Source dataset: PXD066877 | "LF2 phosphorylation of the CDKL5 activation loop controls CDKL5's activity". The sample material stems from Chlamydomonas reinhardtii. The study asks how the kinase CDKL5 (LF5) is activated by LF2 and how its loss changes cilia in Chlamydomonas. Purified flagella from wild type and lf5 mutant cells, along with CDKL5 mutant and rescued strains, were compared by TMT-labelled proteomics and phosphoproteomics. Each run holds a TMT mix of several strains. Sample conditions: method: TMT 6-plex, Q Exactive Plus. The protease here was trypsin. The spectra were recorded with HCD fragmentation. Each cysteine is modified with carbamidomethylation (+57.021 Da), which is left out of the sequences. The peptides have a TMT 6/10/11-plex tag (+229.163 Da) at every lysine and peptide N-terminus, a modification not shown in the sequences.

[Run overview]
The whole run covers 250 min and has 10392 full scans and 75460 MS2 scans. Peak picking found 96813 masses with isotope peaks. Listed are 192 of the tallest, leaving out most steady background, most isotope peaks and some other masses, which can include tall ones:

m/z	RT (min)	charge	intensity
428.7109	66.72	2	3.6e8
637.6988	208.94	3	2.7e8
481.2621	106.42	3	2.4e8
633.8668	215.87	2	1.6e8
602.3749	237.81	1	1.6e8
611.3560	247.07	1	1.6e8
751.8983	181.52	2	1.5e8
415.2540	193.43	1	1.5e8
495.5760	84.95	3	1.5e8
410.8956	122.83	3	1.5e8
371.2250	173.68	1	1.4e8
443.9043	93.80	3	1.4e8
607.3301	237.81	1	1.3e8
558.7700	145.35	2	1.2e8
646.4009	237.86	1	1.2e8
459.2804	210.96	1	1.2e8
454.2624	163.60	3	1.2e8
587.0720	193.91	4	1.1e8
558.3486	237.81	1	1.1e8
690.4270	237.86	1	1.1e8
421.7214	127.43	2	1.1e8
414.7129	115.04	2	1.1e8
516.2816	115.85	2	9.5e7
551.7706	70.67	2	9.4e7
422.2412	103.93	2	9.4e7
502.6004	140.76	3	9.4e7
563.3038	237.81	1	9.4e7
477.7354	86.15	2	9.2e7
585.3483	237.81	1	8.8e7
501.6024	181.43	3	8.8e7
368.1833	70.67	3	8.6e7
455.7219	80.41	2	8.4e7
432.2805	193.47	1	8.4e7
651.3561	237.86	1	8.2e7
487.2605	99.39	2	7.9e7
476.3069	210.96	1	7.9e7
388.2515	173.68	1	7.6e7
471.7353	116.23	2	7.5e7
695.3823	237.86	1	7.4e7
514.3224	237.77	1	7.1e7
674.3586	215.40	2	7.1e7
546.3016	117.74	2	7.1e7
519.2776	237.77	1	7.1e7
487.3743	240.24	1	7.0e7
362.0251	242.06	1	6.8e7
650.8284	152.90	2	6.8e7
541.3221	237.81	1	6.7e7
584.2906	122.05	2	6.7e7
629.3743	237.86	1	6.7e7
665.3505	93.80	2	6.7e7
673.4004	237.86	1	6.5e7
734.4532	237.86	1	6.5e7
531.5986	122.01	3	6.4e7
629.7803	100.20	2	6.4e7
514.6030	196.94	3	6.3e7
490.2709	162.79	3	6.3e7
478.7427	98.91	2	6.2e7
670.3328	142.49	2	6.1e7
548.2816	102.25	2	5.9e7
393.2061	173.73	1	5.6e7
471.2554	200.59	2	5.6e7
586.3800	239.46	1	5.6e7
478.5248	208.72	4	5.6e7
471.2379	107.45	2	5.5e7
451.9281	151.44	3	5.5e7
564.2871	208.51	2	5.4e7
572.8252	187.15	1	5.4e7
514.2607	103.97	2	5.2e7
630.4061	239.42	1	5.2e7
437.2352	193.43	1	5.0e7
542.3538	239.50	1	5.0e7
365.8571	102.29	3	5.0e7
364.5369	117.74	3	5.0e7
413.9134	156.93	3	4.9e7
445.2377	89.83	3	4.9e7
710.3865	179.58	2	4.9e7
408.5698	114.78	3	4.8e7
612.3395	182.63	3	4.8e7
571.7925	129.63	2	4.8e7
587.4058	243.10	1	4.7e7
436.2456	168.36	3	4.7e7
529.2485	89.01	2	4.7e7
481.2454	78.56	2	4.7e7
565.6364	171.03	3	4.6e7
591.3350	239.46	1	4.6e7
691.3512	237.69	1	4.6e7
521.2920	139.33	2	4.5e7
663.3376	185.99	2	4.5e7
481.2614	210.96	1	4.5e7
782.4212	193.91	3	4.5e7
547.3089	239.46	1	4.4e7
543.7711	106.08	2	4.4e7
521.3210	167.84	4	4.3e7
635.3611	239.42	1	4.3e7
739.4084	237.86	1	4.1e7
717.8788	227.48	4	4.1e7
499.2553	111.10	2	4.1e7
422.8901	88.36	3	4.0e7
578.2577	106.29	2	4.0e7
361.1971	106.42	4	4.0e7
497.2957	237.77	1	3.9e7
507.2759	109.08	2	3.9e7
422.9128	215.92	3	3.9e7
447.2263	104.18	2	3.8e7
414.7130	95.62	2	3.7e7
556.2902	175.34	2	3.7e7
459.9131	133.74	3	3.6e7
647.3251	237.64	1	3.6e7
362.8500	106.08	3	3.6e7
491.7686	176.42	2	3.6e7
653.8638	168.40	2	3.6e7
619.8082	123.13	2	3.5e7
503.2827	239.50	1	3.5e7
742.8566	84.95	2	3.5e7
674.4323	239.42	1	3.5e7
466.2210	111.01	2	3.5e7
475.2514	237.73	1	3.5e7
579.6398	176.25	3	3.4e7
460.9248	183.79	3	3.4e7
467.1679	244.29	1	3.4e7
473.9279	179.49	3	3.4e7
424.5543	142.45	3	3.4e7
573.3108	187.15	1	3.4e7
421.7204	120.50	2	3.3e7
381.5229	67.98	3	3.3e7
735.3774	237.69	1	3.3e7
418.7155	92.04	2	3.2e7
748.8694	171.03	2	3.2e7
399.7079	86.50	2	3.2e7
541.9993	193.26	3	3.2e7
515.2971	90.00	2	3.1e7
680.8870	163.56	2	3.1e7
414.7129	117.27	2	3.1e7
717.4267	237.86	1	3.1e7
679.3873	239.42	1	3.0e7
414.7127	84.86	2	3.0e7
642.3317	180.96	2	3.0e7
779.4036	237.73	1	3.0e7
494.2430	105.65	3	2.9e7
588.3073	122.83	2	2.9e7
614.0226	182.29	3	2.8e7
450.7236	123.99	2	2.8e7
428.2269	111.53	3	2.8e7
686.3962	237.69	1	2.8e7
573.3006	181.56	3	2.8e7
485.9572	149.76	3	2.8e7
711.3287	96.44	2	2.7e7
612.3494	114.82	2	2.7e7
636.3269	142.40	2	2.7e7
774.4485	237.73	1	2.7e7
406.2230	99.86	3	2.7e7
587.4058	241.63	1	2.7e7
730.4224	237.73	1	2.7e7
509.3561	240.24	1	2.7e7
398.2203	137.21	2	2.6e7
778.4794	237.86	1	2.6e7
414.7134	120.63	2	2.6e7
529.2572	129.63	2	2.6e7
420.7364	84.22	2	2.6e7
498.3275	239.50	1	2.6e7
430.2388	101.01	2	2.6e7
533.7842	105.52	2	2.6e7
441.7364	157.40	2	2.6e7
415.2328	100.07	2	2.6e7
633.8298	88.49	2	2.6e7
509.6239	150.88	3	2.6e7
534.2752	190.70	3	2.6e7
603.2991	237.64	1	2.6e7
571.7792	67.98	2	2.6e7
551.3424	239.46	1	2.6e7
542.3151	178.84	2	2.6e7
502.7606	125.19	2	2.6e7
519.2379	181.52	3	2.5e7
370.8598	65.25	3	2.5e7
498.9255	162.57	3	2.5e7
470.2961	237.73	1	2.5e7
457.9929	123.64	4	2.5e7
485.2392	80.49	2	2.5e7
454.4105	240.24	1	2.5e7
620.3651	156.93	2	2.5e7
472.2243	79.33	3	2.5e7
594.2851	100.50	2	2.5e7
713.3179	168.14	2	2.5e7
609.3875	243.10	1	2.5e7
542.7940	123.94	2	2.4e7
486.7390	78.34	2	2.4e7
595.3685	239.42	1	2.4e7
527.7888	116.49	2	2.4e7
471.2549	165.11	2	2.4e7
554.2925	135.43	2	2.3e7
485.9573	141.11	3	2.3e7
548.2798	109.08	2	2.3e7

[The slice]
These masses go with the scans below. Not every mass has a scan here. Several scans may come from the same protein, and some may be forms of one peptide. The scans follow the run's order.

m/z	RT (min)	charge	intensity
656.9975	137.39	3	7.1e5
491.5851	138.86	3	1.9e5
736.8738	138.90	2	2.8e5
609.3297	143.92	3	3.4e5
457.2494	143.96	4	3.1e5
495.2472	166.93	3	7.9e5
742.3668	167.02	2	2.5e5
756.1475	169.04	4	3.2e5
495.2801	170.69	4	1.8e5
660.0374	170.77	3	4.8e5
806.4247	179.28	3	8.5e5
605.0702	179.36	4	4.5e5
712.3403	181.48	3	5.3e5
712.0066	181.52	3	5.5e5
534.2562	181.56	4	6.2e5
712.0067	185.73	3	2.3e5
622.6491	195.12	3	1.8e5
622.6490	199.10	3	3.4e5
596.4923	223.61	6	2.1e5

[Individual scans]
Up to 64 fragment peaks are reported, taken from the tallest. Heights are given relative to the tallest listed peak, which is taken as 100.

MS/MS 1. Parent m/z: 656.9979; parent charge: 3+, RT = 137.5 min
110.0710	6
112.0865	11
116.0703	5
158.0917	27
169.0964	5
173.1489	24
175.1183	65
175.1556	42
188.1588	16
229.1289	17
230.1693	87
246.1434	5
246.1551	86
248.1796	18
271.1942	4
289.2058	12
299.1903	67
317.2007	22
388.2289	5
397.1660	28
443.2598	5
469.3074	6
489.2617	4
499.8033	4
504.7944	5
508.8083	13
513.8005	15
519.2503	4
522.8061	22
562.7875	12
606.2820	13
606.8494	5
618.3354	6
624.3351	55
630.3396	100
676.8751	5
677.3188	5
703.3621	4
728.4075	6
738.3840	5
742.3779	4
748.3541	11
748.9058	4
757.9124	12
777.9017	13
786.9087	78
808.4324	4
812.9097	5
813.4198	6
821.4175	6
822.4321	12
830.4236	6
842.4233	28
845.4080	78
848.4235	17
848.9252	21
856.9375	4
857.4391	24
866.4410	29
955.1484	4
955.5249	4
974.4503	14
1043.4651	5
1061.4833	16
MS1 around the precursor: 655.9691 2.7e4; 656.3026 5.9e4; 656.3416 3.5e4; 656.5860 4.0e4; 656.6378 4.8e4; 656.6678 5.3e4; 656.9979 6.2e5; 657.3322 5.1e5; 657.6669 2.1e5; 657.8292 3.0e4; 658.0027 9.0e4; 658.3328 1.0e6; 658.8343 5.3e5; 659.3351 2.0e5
Assigned peaks: 175.12: y(1); 246.16: y(2); 519.25: y(5); 606.28: y(6); 677.32: y(7); 748.35: y(8); 845.41: y(9); 974.45: y(10); 1061.48: y(11); 738.38: y(13)^2; 786.91: y(14)^2; 397.17: b(1); 562.79: b(6)^2; 158.09: y(1)-17; 229.13: y(2)-17; 1043.47: y(11)-18; 777.90: y(14)-18^2; 489.26: b(5)-18^2; 513.80: b(6)-98^2; 676.88: b(10)-98^2; 748.91: b(12)-98^2; 813.42: b(13)-98^2; 624.34: precursor-98^3; 169.10: int. PA; 728.41: int. PGKSE; 112.09: imm R-17; 230.17: tag ion
Hits:
1. S(ph)PGKSEPAASSGEAR (0.99)

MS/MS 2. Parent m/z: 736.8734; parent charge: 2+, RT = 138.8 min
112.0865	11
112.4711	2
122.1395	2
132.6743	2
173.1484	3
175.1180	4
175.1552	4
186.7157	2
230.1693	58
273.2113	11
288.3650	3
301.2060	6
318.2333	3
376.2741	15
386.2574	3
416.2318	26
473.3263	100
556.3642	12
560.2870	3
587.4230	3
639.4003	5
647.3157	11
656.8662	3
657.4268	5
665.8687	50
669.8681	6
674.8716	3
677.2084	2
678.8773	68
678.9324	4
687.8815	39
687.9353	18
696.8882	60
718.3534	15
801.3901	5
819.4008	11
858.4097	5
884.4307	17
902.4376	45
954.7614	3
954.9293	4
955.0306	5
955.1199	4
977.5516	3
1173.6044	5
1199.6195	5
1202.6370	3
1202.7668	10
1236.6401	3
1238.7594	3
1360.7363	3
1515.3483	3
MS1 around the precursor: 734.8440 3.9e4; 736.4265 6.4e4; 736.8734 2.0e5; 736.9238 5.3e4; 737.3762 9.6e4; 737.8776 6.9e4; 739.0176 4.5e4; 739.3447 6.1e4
Assigned peaks: 376.27: y(1); 473.33: y(2); 301.21: b(1); 416.23: b(2); 560.29: b(4); 647.32: b(5); 718.35: b(6); 819.40: b(7); 556.36: y(3)-98; 801.39: b(7)-18; 902.44: b(8)-98; 273.21: a(1); 687.88: precursor-98^2; 230.17: tag ion
Hits:
1. ADGSSATT(ph)PK (0.99)

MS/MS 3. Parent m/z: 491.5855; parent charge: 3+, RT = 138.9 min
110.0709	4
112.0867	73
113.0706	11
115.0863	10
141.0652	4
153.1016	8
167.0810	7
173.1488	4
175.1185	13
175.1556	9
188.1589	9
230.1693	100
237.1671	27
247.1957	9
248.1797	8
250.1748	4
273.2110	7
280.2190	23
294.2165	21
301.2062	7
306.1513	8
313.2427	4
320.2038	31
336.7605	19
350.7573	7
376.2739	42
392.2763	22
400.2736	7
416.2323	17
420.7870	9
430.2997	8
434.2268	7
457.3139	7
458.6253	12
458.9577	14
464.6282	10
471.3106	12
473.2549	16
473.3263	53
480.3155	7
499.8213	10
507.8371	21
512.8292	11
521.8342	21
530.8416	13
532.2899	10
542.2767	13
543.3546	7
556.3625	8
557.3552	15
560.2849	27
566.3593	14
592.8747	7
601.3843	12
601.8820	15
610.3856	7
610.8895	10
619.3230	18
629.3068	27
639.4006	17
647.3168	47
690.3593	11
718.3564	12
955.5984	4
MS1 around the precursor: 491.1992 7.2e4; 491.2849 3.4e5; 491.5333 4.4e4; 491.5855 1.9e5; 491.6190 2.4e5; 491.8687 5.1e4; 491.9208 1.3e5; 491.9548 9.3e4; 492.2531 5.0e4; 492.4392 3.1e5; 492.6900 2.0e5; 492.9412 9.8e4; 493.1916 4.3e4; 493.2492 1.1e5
The same neutral mass as scan 2, at another charge and at about the same time. The peaks in common include scan 2's b(1), b(2), b(4), b(5), b(6), y(1) and y(2).
Assigned peaks: 376.27: y(1); 473.33: y(2); 237.17: y(2)^2; 301.21: b(1); 416.23: b(2); 473.25: b(3); 560.28: b(4); 647.32: b(5); 718.36: b(6); 556.36: y(3)-98; 542.28: b(4)-18; 629.31: b(5)-18; 273.21: a(1); 532.29: a(4); 619.32: a(5); 690.36: a(6); 230.17: tag ion
Hits:
1. ADGSSATT(ph)PK (0.90)
2. ADGSSAT(ph)TPK (0.05)

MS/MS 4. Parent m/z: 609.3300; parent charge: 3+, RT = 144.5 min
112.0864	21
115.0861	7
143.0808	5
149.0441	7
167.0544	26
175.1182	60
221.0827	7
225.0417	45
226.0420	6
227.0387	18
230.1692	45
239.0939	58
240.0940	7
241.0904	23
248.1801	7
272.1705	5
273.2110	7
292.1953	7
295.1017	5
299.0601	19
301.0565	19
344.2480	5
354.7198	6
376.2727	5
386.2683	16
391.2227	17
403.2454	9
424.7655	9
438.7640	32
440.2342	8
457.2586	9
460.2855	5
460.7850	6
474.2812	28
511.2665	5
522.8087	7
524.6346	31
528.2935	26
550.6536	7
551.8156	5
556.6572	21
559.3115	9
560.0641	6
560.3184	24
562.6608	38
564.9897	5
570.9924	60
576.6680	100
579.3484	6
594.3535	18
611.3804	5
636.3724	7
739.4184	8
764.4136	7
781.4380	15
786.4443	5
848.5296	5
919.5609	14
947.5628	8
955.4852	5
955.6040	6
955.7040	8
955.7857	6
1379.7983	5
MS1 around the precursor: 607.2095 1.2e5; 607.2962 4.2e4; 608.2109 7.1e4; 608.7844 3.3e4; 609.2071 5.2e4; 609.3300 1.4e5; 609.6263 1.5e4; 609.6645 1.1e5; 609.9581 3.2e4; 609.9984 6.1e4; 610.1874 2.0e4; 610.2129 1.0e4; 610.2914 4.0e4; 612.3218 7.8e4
Assigned peaks: 175.12: y(1); 386.27: b(1); 611.38: b(3); 354.72: b(4)^2; 403.25: b(5)^2; 438.76: b(6)^2; 947.56: b(7); 474.28: b(7)^2; 522.81: b(8)^2; 579.35: b(9)^2; 636.37: b(10)^2; 457.26: y(4)-98; 781.44: y(7)-98; 391.22: y(7)-98^2; 559.31: y(11)-98^2; 594.35: b(3)-17; 919.56: a(7); 576.67: precursor-98^3; 112.09: imm R-17; 230.17: tag ion
Hits:
1. RPQPPAAPLNS(ph)GRR (0.99)

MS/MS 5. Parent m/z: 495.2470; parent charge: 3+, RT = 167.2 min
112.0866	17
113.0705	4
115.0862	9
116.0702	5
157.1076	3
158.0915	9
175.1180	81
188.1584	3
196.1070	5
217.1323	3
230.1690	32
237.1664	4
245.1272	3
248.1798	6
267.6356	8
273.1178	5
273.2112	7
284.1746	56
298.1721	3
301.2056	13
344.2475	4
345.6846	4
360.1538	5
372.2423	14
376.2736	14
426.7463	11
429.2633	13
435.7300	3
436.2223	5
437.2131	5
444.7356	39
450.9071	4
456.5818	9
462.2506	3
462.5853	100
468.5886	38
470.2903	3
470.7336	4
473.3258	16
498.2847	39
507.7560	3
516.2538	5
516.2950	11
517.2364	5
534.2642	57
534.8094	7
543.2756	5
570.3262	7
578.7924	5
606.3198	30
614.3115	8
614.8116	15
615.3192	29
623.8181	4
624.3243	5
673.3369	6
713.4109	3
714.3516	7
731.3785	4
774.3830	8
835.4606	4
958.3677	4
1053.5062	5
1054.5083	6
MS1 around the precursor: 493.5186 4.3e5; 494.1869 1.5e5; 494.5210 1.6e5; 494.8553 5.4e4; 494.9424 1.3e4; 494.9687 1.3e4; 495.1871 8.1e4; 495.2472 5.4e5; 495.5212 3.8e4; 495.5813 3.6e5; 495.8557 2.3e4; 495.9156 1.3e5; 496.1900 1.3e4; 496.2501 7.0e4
Assigned peaks: 175.12: y(1); 437.21: y(3); 534.26: y(4); 267.64: y(4)^2; 345.68: y(5)^2; 444.74: y(7)^2; 301.21: b(1); 372.24: b(2); 429.26: b(3); 157.11: y(1)-18; 158.09: y(1)-17; 273.12: y(2)-17; 516.25: y(4)-18; 517.24: y(4)-17; 673.34: y(5)-17; 774.38: y(6)-17; 435.73: y(7)-18^2; 436.22: y(7)-17^2; 507.76: y(9)-98^2; 543.28: y(10)-98^2; 498.28: b(4)-98; 426.75: b(7)-98^2; 606.32: b(10)-98^2; 273.21: a(1); 344.25: a(2); 462.59: precursor-98^3; 217.13: int. PF-28; 245.13: int. PF; 360.15: int. PFD; 714.35: int. PTRPFD; 112.09: imm R-17; 230.17: tag ion
Hits:
1. AAGS(ph)PTRPFDR (0.98)

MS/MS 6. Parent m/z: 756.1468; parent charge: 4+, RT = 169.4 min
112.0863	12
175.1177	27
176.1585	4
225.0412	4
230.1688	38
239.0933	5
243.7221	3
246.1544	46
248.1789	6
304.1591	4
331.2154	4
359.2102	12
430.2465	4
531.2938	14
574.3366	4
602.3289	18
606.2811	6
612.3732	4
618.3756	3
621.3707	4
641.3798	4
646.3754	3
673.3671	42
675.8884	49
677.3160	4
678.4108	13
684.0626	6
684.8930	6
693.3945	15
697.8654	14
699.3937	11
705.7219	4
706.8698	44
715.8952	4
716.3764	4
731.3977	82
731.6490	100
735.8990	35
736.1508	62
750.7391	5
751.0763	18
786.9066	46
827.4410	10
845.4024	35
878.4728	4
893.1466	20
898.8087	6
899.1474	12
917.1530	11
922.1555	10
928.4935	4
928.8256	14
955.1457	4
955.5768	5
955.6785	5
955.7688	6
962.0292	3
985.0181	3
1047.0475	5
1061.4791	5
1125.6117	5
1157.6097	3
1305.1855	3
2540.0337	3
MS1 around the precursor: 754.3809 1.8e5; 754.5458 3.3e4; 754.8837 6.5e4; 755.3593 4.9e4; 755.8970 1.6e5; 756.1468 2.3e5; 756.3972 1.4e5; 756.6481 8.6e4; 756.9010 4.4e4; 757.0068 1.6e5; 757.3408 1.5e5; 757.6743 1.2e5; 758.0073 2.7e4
Assigned peaks: 175.12: y(1); 246.15: y(2); 606.28: y(6); 677.32: y(7); 845.40: y(9); 1061.48: y(11); 786.91: y(14)^2; 359.21: b(1); 430.25: b(2); 531.29: b(3); 602.33: b(4); 673.37: b(5); 827.44: b(7); 641.38: b(9)^2; 1125.61: y(19)-98^2; 675.89: b(10)-98^2; 331.22: a(1); 574.34: a(4); 731.40: precursor-98^4; 112.09: imm R-17; 230.17: tag ion; 731.65: precursor-98^4+i
Hits:
1. EATAAPGPKS(ph)PGKSEPAASSGEAR selected as M+1 (0.99)

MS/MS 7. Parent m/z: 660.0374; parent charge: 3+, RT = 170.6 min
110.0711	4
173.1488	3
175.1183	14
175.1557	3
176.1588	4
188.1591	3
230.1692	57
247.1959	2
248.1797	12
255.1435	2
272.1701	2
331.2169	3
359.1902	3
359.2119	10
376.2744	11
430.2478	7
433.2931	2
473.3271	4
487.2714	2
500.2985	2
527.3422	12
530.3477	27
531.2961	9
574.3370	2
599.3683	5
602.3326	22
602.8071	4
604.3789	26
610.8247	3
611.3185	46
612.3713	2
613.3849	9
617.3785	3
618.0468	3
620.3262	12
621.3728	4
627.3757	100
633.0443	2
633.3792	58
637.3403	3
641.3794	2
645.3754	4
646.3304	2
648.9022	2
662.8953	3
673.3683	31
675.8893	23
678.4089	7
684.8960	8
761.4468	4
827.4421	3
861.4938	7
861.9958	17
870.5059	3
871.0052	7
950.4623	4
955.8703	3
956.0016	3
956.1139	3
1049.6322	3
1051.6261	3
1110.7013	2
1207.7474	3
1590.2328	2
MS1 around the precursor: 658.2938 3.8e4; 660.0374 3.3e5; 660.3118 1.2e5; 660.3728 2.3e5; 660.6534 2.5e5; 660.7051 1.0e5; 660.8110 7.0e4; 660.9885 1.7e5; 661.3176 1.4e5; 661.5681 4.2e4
Assigned peaks: 376.27: y(1); 433.29: y(2); 530.35: y(3); 359.21: b(1); 430.25: b(2); 531.30: b(3); 602.33: b(4); 673.37: b(5); 827.44: b(7); 641.38: b(9)^2; 599.37: y(4)-98; 527.34: y(6)-98^2; 1110.70: y(7)-98; 1207.75: y(8)-98; 604.38: y(8)-98^2; 675.89: b(10)-98^2; 331.22: a(1); 574.34: a(4); 645.38: a(5); 627.38: precursor-98^3; 230.17: tag ion
Hits:
1. EATAAPGPKS(ph)PGK (0.99)

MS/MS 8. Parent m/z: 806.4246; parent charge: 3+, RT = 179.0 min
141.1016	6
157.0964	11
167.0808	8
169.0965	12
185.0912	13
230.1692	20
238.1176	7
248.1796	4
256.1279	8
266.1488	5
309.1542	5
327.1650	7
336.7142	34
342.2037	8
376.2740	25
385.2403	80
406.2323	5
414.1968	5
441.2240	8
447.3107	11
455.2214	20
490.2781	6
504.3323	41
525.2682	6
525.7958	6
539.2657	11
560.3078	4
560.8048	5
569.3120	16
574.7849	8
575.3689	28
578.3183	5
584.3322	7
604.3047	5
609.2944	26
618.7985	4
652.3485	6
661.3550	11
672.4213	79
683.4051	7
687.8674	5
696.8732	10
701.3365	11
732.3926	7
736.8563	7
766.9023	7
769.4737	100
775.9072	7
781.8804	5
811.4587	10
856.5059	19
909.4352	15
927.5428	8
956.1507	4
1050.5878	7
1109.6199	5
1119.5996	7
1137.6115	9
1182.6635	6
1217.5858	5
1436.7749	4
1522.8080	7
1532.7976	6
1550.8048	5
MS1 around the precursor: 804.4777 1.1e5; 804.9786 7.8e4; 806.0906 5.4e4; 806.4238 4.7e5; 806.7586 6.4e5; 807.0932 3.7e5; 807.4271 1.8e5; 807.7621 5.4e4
Assigned peaks: 376.27: y(1); 447.31: y(2); 504.33: y(3); 575.37: y(4); 672.42: y(5); 336.71: y(5)^2; 769.47: y(6); 385.24: y(6)^2; 856.51: y(7); 927.54: y(8); 1182.66: y(11); 909.44: b(5); 455.22: b(5)^2; 539.27: b(7)^2; 574.78: b(8)^2; 584.33: b(3)-98; 683.41: b(4)-98; 342.20: b(4)-98^2; 811.46: b(5)-98; 406.23: b(5)-98^2; 490.28: b(7)-98^2; 1050.59: b(8)-98; 525.80: b(8)-98^2; 1137.61: b(9)-98; 1217.59: b(9)-18; 569.31: b(9)-98^2; 609.29: b(9)-18^2; 661.36: b(11)-98^2; 701.34: b(11)-18^2; 696.87: b(12)-98^2; 736.86: b(12)-18^2; 732.39: b(13)-98^2; 1550.80: b(14)-98; 775.91: b(14)-98^2; 141.10: int. PA-28; 157.10: int. SP-28; 167.08: int. SP-18; 169.10: int. PA; 185.09: int. SP; 238.12: int. ASP-18; 256.13: int. ASP; 266.15: int. PPA; 327.17: int. PAAS; 414.20: int. PSAAS; 230.17: tag ion
Hits:
1. ERS(ph)VQPAASPSAASPPAGAK (0.99)

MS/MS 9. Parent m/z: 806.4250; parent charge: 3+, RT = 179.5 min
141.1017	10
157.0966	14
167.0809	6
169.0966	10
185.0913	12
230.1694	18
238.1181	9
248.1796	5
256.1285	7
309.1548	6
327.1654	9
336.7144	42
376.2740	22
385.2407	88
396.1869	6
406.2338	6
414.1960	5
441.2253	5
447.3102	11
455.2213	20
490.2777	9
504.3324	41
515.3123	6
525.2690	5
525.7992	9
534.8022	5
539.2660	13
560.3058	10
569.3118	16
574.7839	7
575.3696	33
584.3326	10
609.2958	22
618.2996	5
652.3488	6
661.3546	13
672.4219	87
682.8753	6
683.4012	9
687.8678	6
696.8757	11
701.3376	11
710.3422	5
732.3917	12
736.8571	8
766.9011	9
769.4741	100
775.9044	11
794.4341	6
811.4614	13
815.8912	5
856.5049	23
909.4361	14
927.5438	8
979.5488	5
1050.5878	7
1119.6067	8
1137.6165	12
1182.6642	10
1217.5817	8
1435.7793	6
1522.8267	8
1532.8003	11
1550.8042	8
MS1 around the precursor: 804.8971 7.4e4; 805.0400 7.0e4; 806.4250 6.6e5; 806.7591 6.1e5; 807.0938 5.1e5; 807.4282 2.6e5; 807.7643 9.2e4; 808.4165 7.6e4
The same precursor as scan 8. Shared peaks include scan 8's y(4), y(5), y(5)^2, y(6), y(6)^2, y(7), y(8) and y(11).
Assigned peaks: 376.27: y(1); 447.31: y(2); 504.33: y(3); 575.37: y(4); 672.42: y(5); 336.71: y(5)^2; 769.47: y(6); 385.24: y(6)^2; 856.50: y(7); 927.54: y(8); 1182.66: y(11); 515.31: b(2); 909.44: b(5); 455.22: b(5)^2; 539.27: b(7)^2; 574.78: b(8)^2; 618.30: b(9)^2; 710.34: b(11)^2; 584.33: b(3)-98; 683.40: b(4)-98; 811.46: b(5)-98; 406.23: b(5)-98^2; 979.55: b(7)-98; 490.28: b(7)-98^2; 1050.59: b(8)-98; 525.80: b(8)-98^2; 1137.62: b(9)-98; 1217.58: b(9)-18; 569.31: b(9)-98^2; 609.30: b(9)-18^2; 661.35: b(11)-98^2; 701.34: b(11)-18^2; 696.88: b(12)-98^2; 736.86: b(12)-18^2; 732.39: b(13)-98^2; 1550.80: b(14)-98; 775.90: b(14)-98^2; 815.89: b(14)-18^2; 141.10: int. PA-28; 157.10: int. SP-28; 167.08: int. SP-18; 169.10: int. PA; 185.09: int. SP; 238.12: int. ASP-18; 256.13: int. ASP; 327.17: int. PAAS; 414.20: int. PSAAS; 230.17: tag ion
Hits:
1. ERS(ph)VQPAASPSAASPPAGAK (0.99)

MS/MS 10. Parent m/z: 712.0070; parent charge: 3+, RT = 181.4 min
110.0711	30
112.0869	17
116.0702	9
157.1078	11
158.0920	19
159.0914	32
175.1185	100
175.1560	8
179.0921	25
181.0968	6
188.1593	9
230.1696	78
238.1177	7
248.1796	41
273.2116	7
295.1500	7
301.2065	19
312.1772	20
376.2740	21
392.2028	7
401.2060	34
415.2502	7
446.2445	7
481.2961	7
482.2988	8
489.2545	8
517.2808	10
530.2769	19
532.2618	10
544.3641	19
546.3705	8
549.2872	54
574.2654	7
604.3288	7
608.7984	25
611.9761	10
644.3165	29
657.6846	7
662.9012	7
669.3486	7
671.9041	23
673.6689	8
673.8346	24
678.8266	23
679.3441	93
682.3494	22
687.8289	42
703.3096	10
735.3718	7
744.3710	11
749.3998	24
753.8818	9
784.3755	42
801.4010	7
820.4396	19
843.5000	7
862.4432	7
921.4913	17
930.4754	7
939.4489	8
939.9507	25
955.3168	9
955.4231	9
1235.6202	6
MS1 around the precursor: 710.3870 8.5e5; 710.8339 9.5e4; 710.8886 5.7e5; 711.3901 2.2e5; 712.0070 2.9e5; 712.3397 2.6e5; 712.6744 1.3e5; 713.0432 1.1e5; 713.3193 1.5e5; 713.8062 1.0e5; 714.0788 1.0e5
Assigned peaks: 175.12: y(1); 312.18: y(2); 574.27: y(10)^2; 415.25: b(2); 530.28: b(3); 801.40: b(5); 401.21: b(5)^2; 608.80: b(8)^2; 644.32: b(9)^2; 687.83: b(10)^2; 744.37: b(11)^2; 157.11: y(1)-18; 158.09: y(1)-17; 295.15: y(2)-17; 549.29: y(5)-98; 749.40: y(7)-98; 820.44: y(8)-98; 921.49: y(9)-98; 1235.62: y(11)-98; 753.88: y(13)-98^2; 669.35: b(4)-17; 784.38: b(5)-17; 392.20: b(5)-18^2; 678.83: b(10)-18^2; 735.37: b(11)-18^2; 679.34: precursor-98^3; 110.07: imm H; 112.09: imm R-17; 159.09: imm W; 230.17: tag ion
Hits:
1. GQDRDWQTASLPAS(ph)HR (0.95)

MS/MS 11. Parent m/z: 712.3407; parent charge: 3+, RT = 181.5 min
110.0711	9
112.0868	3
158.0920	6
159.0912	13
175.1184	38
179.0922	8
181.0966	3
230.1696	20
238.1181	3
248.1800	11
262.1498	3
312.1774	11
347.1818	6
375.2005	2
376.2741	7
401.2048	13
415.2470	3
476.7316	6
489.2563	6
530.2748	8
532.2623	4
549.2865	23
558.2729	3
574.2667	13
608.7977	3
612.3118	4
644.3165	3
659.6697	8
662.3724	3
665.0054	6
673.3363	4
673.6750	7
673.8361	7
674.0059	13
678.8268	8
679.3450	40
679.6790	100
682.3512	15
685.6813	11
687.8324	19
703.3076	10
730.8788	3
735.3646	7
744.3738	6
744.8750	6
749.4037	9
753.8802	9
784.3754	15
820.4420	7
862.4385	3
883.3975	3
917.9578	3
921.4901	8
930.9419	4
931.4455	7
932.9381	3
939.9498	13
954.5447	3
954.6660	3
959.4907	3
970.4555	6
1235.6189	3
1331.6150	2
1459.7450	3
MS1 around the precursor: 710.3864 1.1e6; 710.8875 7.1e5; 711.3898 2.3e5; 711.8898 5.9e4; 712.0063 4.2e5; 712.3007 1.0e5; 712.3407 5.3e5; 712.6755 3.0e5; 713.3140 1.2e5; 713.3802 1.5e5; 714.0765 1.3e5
Assigned peaks: 175.12: y(1); 312.18: y(2); 574.27: y(10)^2; 415.25: b(2); 530.27: b(3); 401.20: b(5)^2; 558.27: b(7)^2; 608.80: b(8)^2; 644.32: b(9)^2; 687.83: b(10)^2; 744.37: b(11)^2; 158.09: y(1)-17; 549.29: y(5)-98; 662.37: y(6)-98; 749.40: y(7)-98; 820.44: y(8)-98; 921.49: y(9)-98; 1235.62: y(11)-98; 753.88: y(13)-98^2; 784.38: b(5)-17; 970.46: b(6)-17; 678.83: b(10)-18^2; 735.36: b(11)-18^2; 679.35: precursor-98^3; 110.07: imm H; 112.09: imm R-17; 159.09: imm W; 230.17: tag ion; 679.68: precursor-98^3+i; 744.88: b(11)^2+i
Hits:
1. GQDRDWQTASLPAS(ph)HR selected as M+1 (0.99)

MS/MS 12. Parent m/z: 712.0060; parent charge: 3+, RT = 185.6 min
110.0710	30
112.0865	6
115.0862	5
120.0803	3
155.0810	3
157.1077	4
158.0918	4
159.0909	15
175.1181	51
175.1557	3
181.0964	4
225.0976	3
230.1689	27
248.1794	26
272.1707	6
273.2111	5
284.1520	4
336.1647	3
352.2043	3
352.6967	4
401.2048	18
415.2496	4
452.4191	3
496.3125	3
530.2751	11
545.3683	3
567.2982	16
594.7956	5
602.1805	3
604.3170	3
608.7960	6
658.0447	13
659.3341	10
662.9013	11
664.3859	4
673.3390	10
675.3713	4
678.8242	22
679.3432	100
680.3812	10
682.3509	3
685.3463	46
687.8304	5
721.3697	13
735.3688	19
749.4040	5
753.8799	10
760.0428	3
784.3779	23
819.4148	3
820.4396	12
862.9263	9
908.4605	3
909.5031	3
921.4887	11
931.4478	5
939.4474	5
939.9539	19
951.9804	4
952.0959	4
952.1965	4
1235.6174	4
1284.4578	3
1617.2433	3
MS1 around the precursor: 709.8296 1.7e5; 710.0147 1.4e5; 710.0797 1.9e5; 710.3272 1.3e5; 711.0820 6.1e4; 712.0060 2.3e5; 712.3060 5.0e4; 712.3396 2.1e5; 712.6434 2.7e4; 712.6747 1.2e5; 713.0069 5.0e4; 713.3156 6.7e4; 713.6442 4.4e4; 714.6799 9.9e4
The same precursor as scan 10, but 4 min later. A modification may sit on another residue here, which would move the fragments between the two sites. Recurring here: scan 10's b(2), b(3), b(5)^2, b(8)^2 and y(1).
Assigned peaks: 175.12: y(1); 567.30: y(5); 284.15: y(5)^2; 680.38: y(6); 415.25: b(2); 530.28: b(3); 401.20: b(5)^2; 608.80: b(8)^2; 157.11: y(1)-18; 158.09: y(1)-17; 749.40: y(7)-98; 820.44: y(8)-98; 921.49: y(9)-98; 1235.62: y(11)-98; 753.88: y(13)-98^2; 784.38: b(5)-17; 678.82: b(10)-98^2; 735.37: b(11)-98^2; 819.41: b(13)-98^2; 862.93: b(14)-98^2; 679.34: precursor-98^3; 225.10: int. SH; 110.07: imm H; 112.09: imm R-17; 159.09: imm W; 230.17: tag ion
Hits:
1. GQDRDWQTAS(ph)LPASHR (0.99)

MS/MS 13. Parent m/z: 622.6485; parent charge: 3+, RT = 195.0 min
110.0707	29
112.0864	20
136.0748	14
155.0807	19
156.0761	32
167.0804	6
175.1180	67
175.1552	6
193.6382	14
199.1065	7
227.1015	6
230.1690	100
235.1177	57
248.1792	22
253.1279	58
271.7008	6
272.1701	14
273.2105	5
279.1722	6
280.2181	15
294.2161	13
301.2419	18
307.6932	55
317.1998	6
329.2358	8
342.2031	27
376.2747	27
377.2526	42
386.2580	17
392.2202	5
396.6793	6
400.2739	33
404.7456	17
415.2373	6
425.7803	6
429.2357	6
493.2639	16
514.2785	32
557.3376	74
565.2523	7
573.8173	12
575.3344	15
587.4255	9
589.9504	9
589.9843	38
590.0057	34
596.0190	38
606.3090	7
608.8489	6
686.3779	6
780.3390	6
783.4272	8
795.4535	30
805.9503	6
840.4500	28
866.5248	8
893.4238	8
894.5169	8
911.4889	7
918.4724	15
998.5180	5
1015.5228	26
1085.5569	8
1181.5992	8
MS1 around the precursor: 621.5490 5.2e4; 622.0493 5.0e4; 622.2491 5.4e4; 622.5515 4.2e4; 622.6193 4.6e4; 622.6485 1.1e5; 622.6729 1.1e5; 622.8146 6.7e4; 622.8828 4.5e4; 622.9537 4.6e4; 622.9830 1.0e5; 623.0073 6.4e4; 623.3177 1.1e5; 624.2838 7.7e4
Assigned peaks: 175.12: y(1); 557.34: y(5); 279.17: y(5)^2; 686.38: y(6); 783.43: y(7); 392.22: y(7)^2; 840.45: y(8); 911.49: y(9); 998.52: y(10); 1085.56: y(11); 193.64: b(1)^2; 307.69: b(3)^2; 342.20: b(4)-98^2; 429.24: b(6)-98^2; 493.26: b(8)-98^2; 606.31: b(10)-98^2; 589.98: precursor-98^3; 112.09: imm R-17; 230.17: tag ion
Hits:
1. RIDS(ph)SSAGPEPTLAR (0.98)

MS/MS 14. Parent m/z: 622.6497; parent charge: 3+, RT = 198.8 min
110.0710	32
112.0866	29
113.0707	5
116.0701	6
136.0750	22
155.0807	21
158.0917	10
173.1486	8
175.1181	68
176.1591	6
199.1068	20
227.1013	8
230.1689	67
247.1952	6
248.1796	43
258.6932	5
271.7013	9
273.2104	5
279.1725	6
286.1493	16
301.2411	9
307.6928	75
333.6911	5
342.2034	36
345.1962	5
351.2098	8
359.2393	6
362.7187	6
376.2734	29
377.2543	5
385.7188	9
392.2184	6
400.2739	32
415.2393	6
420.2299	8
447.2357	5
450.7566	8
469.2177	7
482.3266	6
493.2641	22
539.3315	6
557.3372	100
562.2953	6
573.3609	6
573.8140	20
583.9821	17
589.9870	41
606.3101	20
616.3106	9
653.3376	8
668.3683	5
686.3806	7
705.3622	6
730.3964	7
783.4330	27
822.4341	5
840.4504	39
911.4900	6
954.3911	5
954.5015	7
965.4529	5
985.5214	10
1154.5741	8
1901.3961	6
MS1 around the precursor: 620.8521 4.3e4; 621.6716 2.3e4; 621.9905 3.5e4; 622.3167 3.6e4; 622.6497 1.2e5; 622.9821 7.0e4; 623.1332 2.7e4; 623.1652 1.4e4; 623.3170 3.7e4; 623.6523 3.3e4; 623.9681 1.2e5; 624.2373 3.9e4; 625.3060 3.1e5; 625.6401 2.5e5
The same precursor as scan 13, but 4 min later. Shared peaks include scan 13's y(1), y(5), y(5)^2, y(6), y(7), y(7)^2, y(8) and y(9).
Assigned peaks: 175.12: y(1); 359.24: y(3); 557.34: y(5); 279.17: y(5)^2; 686.38: y(6); 783.43: y(7); 392.22: y(7)^2; 840.45: y(8); 911.49: y(9); 307.69: b(3)^2; 158.09: y(1)-17; 539.33: y(5)-18; 668.37: y(6)-18; 1154.57: y(12)-98; 482.33: b(2)-17; 342.20: b(4)-98^2; 385.72: b(5)-98^2; 469.22: b(6)-18^2; 985.52: b(8)-98; 493.26: b(8)-98^2; 606.31: b(10)-98^2; 705.36: b(12)-98^2; 589.99: precursor-98^3; 155.08: int. GP; 199.11: int. PT; 227.10: int. PE; 112.09: imm R-17; 230.17: tag ion
Hits:
1. RIDS(ph)SSAGPEPTLAR (0.80)
2. RIDSS(ph)SAGPEPTLAR (0.15)

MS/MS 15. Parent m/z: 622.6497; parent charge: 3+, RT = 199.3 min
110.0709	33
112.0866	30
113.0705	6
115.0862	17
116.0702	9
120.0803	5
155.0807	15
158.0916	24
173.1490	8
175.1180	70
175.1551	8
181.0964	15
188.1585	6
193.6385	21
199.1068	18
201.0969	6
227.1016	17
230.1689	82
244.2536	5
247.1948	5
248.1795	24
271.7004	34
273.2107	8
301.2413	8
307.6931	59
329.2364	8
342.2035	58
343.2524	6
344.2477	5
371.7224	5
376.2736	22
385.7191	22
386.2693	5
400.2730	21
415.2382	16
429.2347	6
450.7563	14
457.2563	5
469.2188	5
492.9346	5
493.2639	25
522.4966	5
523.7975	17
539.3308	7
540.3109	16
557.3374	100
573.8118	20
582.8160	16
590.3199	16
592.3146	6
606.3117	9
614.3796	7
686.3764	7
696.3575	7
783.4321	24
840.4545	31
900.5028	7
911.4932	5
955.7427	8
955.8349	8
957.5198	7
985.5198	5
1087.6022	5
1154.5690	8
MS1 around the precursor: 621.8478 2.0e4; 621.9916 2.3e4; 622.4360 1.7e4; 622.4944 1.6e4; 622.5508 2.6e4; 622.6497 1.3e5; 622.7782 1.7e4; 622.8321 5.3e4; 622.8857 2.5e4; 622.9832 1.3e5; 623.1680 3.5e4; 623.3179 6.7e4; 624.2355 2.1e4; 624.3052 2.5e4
Same precursor as scan 13, but 4 min later. The peaks in common include scan 13's b(1)^2, b(3)^2, y(1), y(5), y(6), y(7), y(8) and y(9).
Assigned peaks: 175.12: y(1); 557.34: y(5); 686.38: y(6); 783.43: y(7); 840.45: y(8); 911.49: y(9); 386.27: b(1); 193.64: b(1)^2; 614.38: b(3); 307.69: b(3)^2; 158.09: y(1)-17; 539.33: y(5)-18; 540.31: y(5)-17; 1154.57: y(12)-98; 342.20: b(4)-98^2; 385.72: b(5)-98^2; 429.23: b(6)-98^2; 469.22: b(6)-18^2; 985.52: b(8)-98; 493.26: b(8)-98^2; 606.31: b(10)-98^2; 155.08: int. GP; 181.10: int. PT-18; 199.11: int. PT; 227.10: int. PE; 112.09: imm R-17; 230.17: tag ion
Hits:
1. RIDS(ph)SSAGPEPTLAR (0.95)

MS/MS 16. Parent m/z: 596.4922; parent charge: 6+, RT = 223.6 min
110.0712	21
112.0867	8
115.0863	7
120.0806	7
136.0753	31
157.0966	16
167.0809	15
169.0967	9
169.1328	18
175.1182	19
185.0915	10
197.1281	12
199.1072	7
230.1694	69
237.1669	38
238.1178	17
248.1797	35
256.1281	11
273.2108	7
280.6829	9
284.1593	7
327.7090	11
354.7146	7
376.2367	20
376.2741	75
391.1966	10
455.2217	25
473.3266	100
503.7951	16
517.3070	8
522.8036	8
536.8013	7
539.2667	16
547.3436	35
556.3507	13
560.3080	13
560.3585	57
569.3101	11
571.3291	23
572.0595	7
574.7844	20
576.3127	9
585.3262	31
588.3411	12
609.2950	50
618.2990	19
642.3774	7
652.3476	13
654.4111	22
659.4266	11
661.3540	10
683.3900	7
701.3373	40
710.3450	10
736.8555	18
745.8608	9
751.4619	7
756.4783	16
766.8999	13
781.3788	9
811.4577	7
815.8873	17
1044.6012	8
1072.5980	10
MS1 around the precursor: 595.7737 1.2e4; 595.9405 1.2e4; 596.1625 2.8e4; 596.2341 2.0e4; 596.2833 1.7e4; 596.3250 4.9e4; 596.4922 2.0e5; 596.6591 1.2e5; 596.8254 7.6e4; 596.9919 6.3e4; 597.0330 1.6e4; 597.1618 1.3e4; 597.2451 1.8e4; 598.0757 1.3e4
Assigned peaks: 376.27: y(1); 473.33: y(2); 237.17: y(2)^2; 560.36: y(3); 280.68: y(3)^2; 659.43: y(4); 756.48: y(5); 642.38: y(15)^3; 781.38: b(4); 391.20: b(4)^2; 455.22: b(5)^2; 539.27: b(7)^2; 574.78: b(8)^2; 618.30: b(9)^2; 710.35: b(11)^2; 745.86: b(12)^2; 811.46: b(5)-98; 569.31: b(9)-98^2; 609.30: b(9)-18^2; 661.35: b(11)-98^2; 701.34: b(11)-18^2; 736.86: b(12)-18^2; 815.89: b(14)-18^2; 157.10: int. SP-28; 167.08: int. SP-18; 169.10: int. PA; 169.13: int. PV-28; 185.09: int. SP; 197.13: int. PV; 199.11: int. PT; 238.12: int. ASP-18; 256.13: int. ASP; 284.16: int. PVS; 654.41: int. PAGAK; 751.46: int. PPAGAK; 112.09: imm R-17; 136.08: imm Y; 230.17: tag ion
Hits:
1. ERS(ph)VQPAASPSAASPPAGAKPTGYPVSPK selected as M+1 (0.90)

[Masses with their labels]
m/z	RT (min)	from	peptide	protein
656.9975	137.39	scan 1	S(ph)PGKSEPAASSGEAR	Uncharacterized protein (A0A2K3CT47)
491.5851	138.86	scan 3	ADGSSATT(ph)PK (site uncertain)	Uncharacterized protein (A0A2K3CT47)
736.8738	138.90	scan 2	ADGSSATT(ph)PK	Uncharacterized protein (A0A2K3CT47)
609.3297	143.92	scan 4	RPQPPAAPLNS(ph)GRR	Uncharacterized protein (A0A2K3DDV8)
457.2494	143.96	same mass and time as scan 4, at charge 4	RPQPPAAPLNS(ph)GRR	Uncharacterized protein (A0A2K3DDV8)
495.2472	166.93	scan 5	AAGS(ph)PTRPFDR	Uncharacterized protein (A0A2K3DDV8)
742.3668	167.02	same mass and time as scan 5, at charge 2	AAGS(ph)PTRPFDR	Uncharacterized protein (A0A2K3DDV8)
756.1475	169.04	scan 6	EATAAPGPKS(ph)PGKSEPAASSGEAR selected as M+1	Uncharacterized protein (A0A2K3CT47)
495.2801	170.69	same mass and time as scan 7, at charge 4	EATAAPGPKS(ph)PGK	Uncharacterized protein (A0A2K3CT47)
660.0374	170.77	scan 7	EATAAPGPKS(ph)PGK	Uncharacterized protein (A0A2K3CT47)
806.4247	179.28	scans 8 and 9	ERS(ph)VQPAASPSAASPPAGAK	Uncharacterized protein (A0A2K3DDV8)
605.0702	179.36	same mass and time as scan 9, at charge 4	ERS(ph)VQPAASPSAASPPAGAK	Uncharacterized protein (A0A2K3DDV8)
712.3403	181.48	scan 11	GQDRDWQTASLPAS(ph)HR selected as M+1	Uncharacterized protein (A0A2K3DDV8)
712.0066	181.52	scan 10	GQDRDWQTASLPAS(ph)HR	Uncharacterized protein (A0A2K3DDV8)
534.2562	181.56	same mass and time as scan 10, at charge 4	GQDRDWQTASLPAS(ph)HR	Uncharacterized protein (A0A2K3DDV8)
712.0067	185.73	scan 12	GQDRDWQTAS(ph)LPASHR	Uncharacterized protein (A0A2K3DDV8)
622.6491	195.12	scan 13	RIDS(ph)SSAGPEPTLAR	Uncharacterized protein (A0A2K3CT47)
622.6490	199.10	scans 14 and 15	RIDS(ph)SSAGPEPTLAR	Uncharacterized protein (A0A2K3CT47)
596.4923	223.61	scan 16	ERS(ph)VQPAASPSAASPPAGAKPTGYPVSPK selected as M+1	Uncharacterized protein (A0A2K3DDV8)

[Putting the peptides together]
- Scans 1, 2, 3, 6, 7, 13, 14 and 15: 5 peptides of Uncharacterized protein (CHLRE_16g654800v5, A0A2K3CT47). These scans cover residues 300-333 and 3286-3300 of its 3392 residues.
- Scans 4, 5, 8, 9, 10, 11, 12 and 16: 5 peptides of Uncharacterized protein (CHLRE_09g387912v5, A0A2K3DDV8). These scans cover residues 8-23, 287-297, 448-461 and 477-505 of its 1492 residues.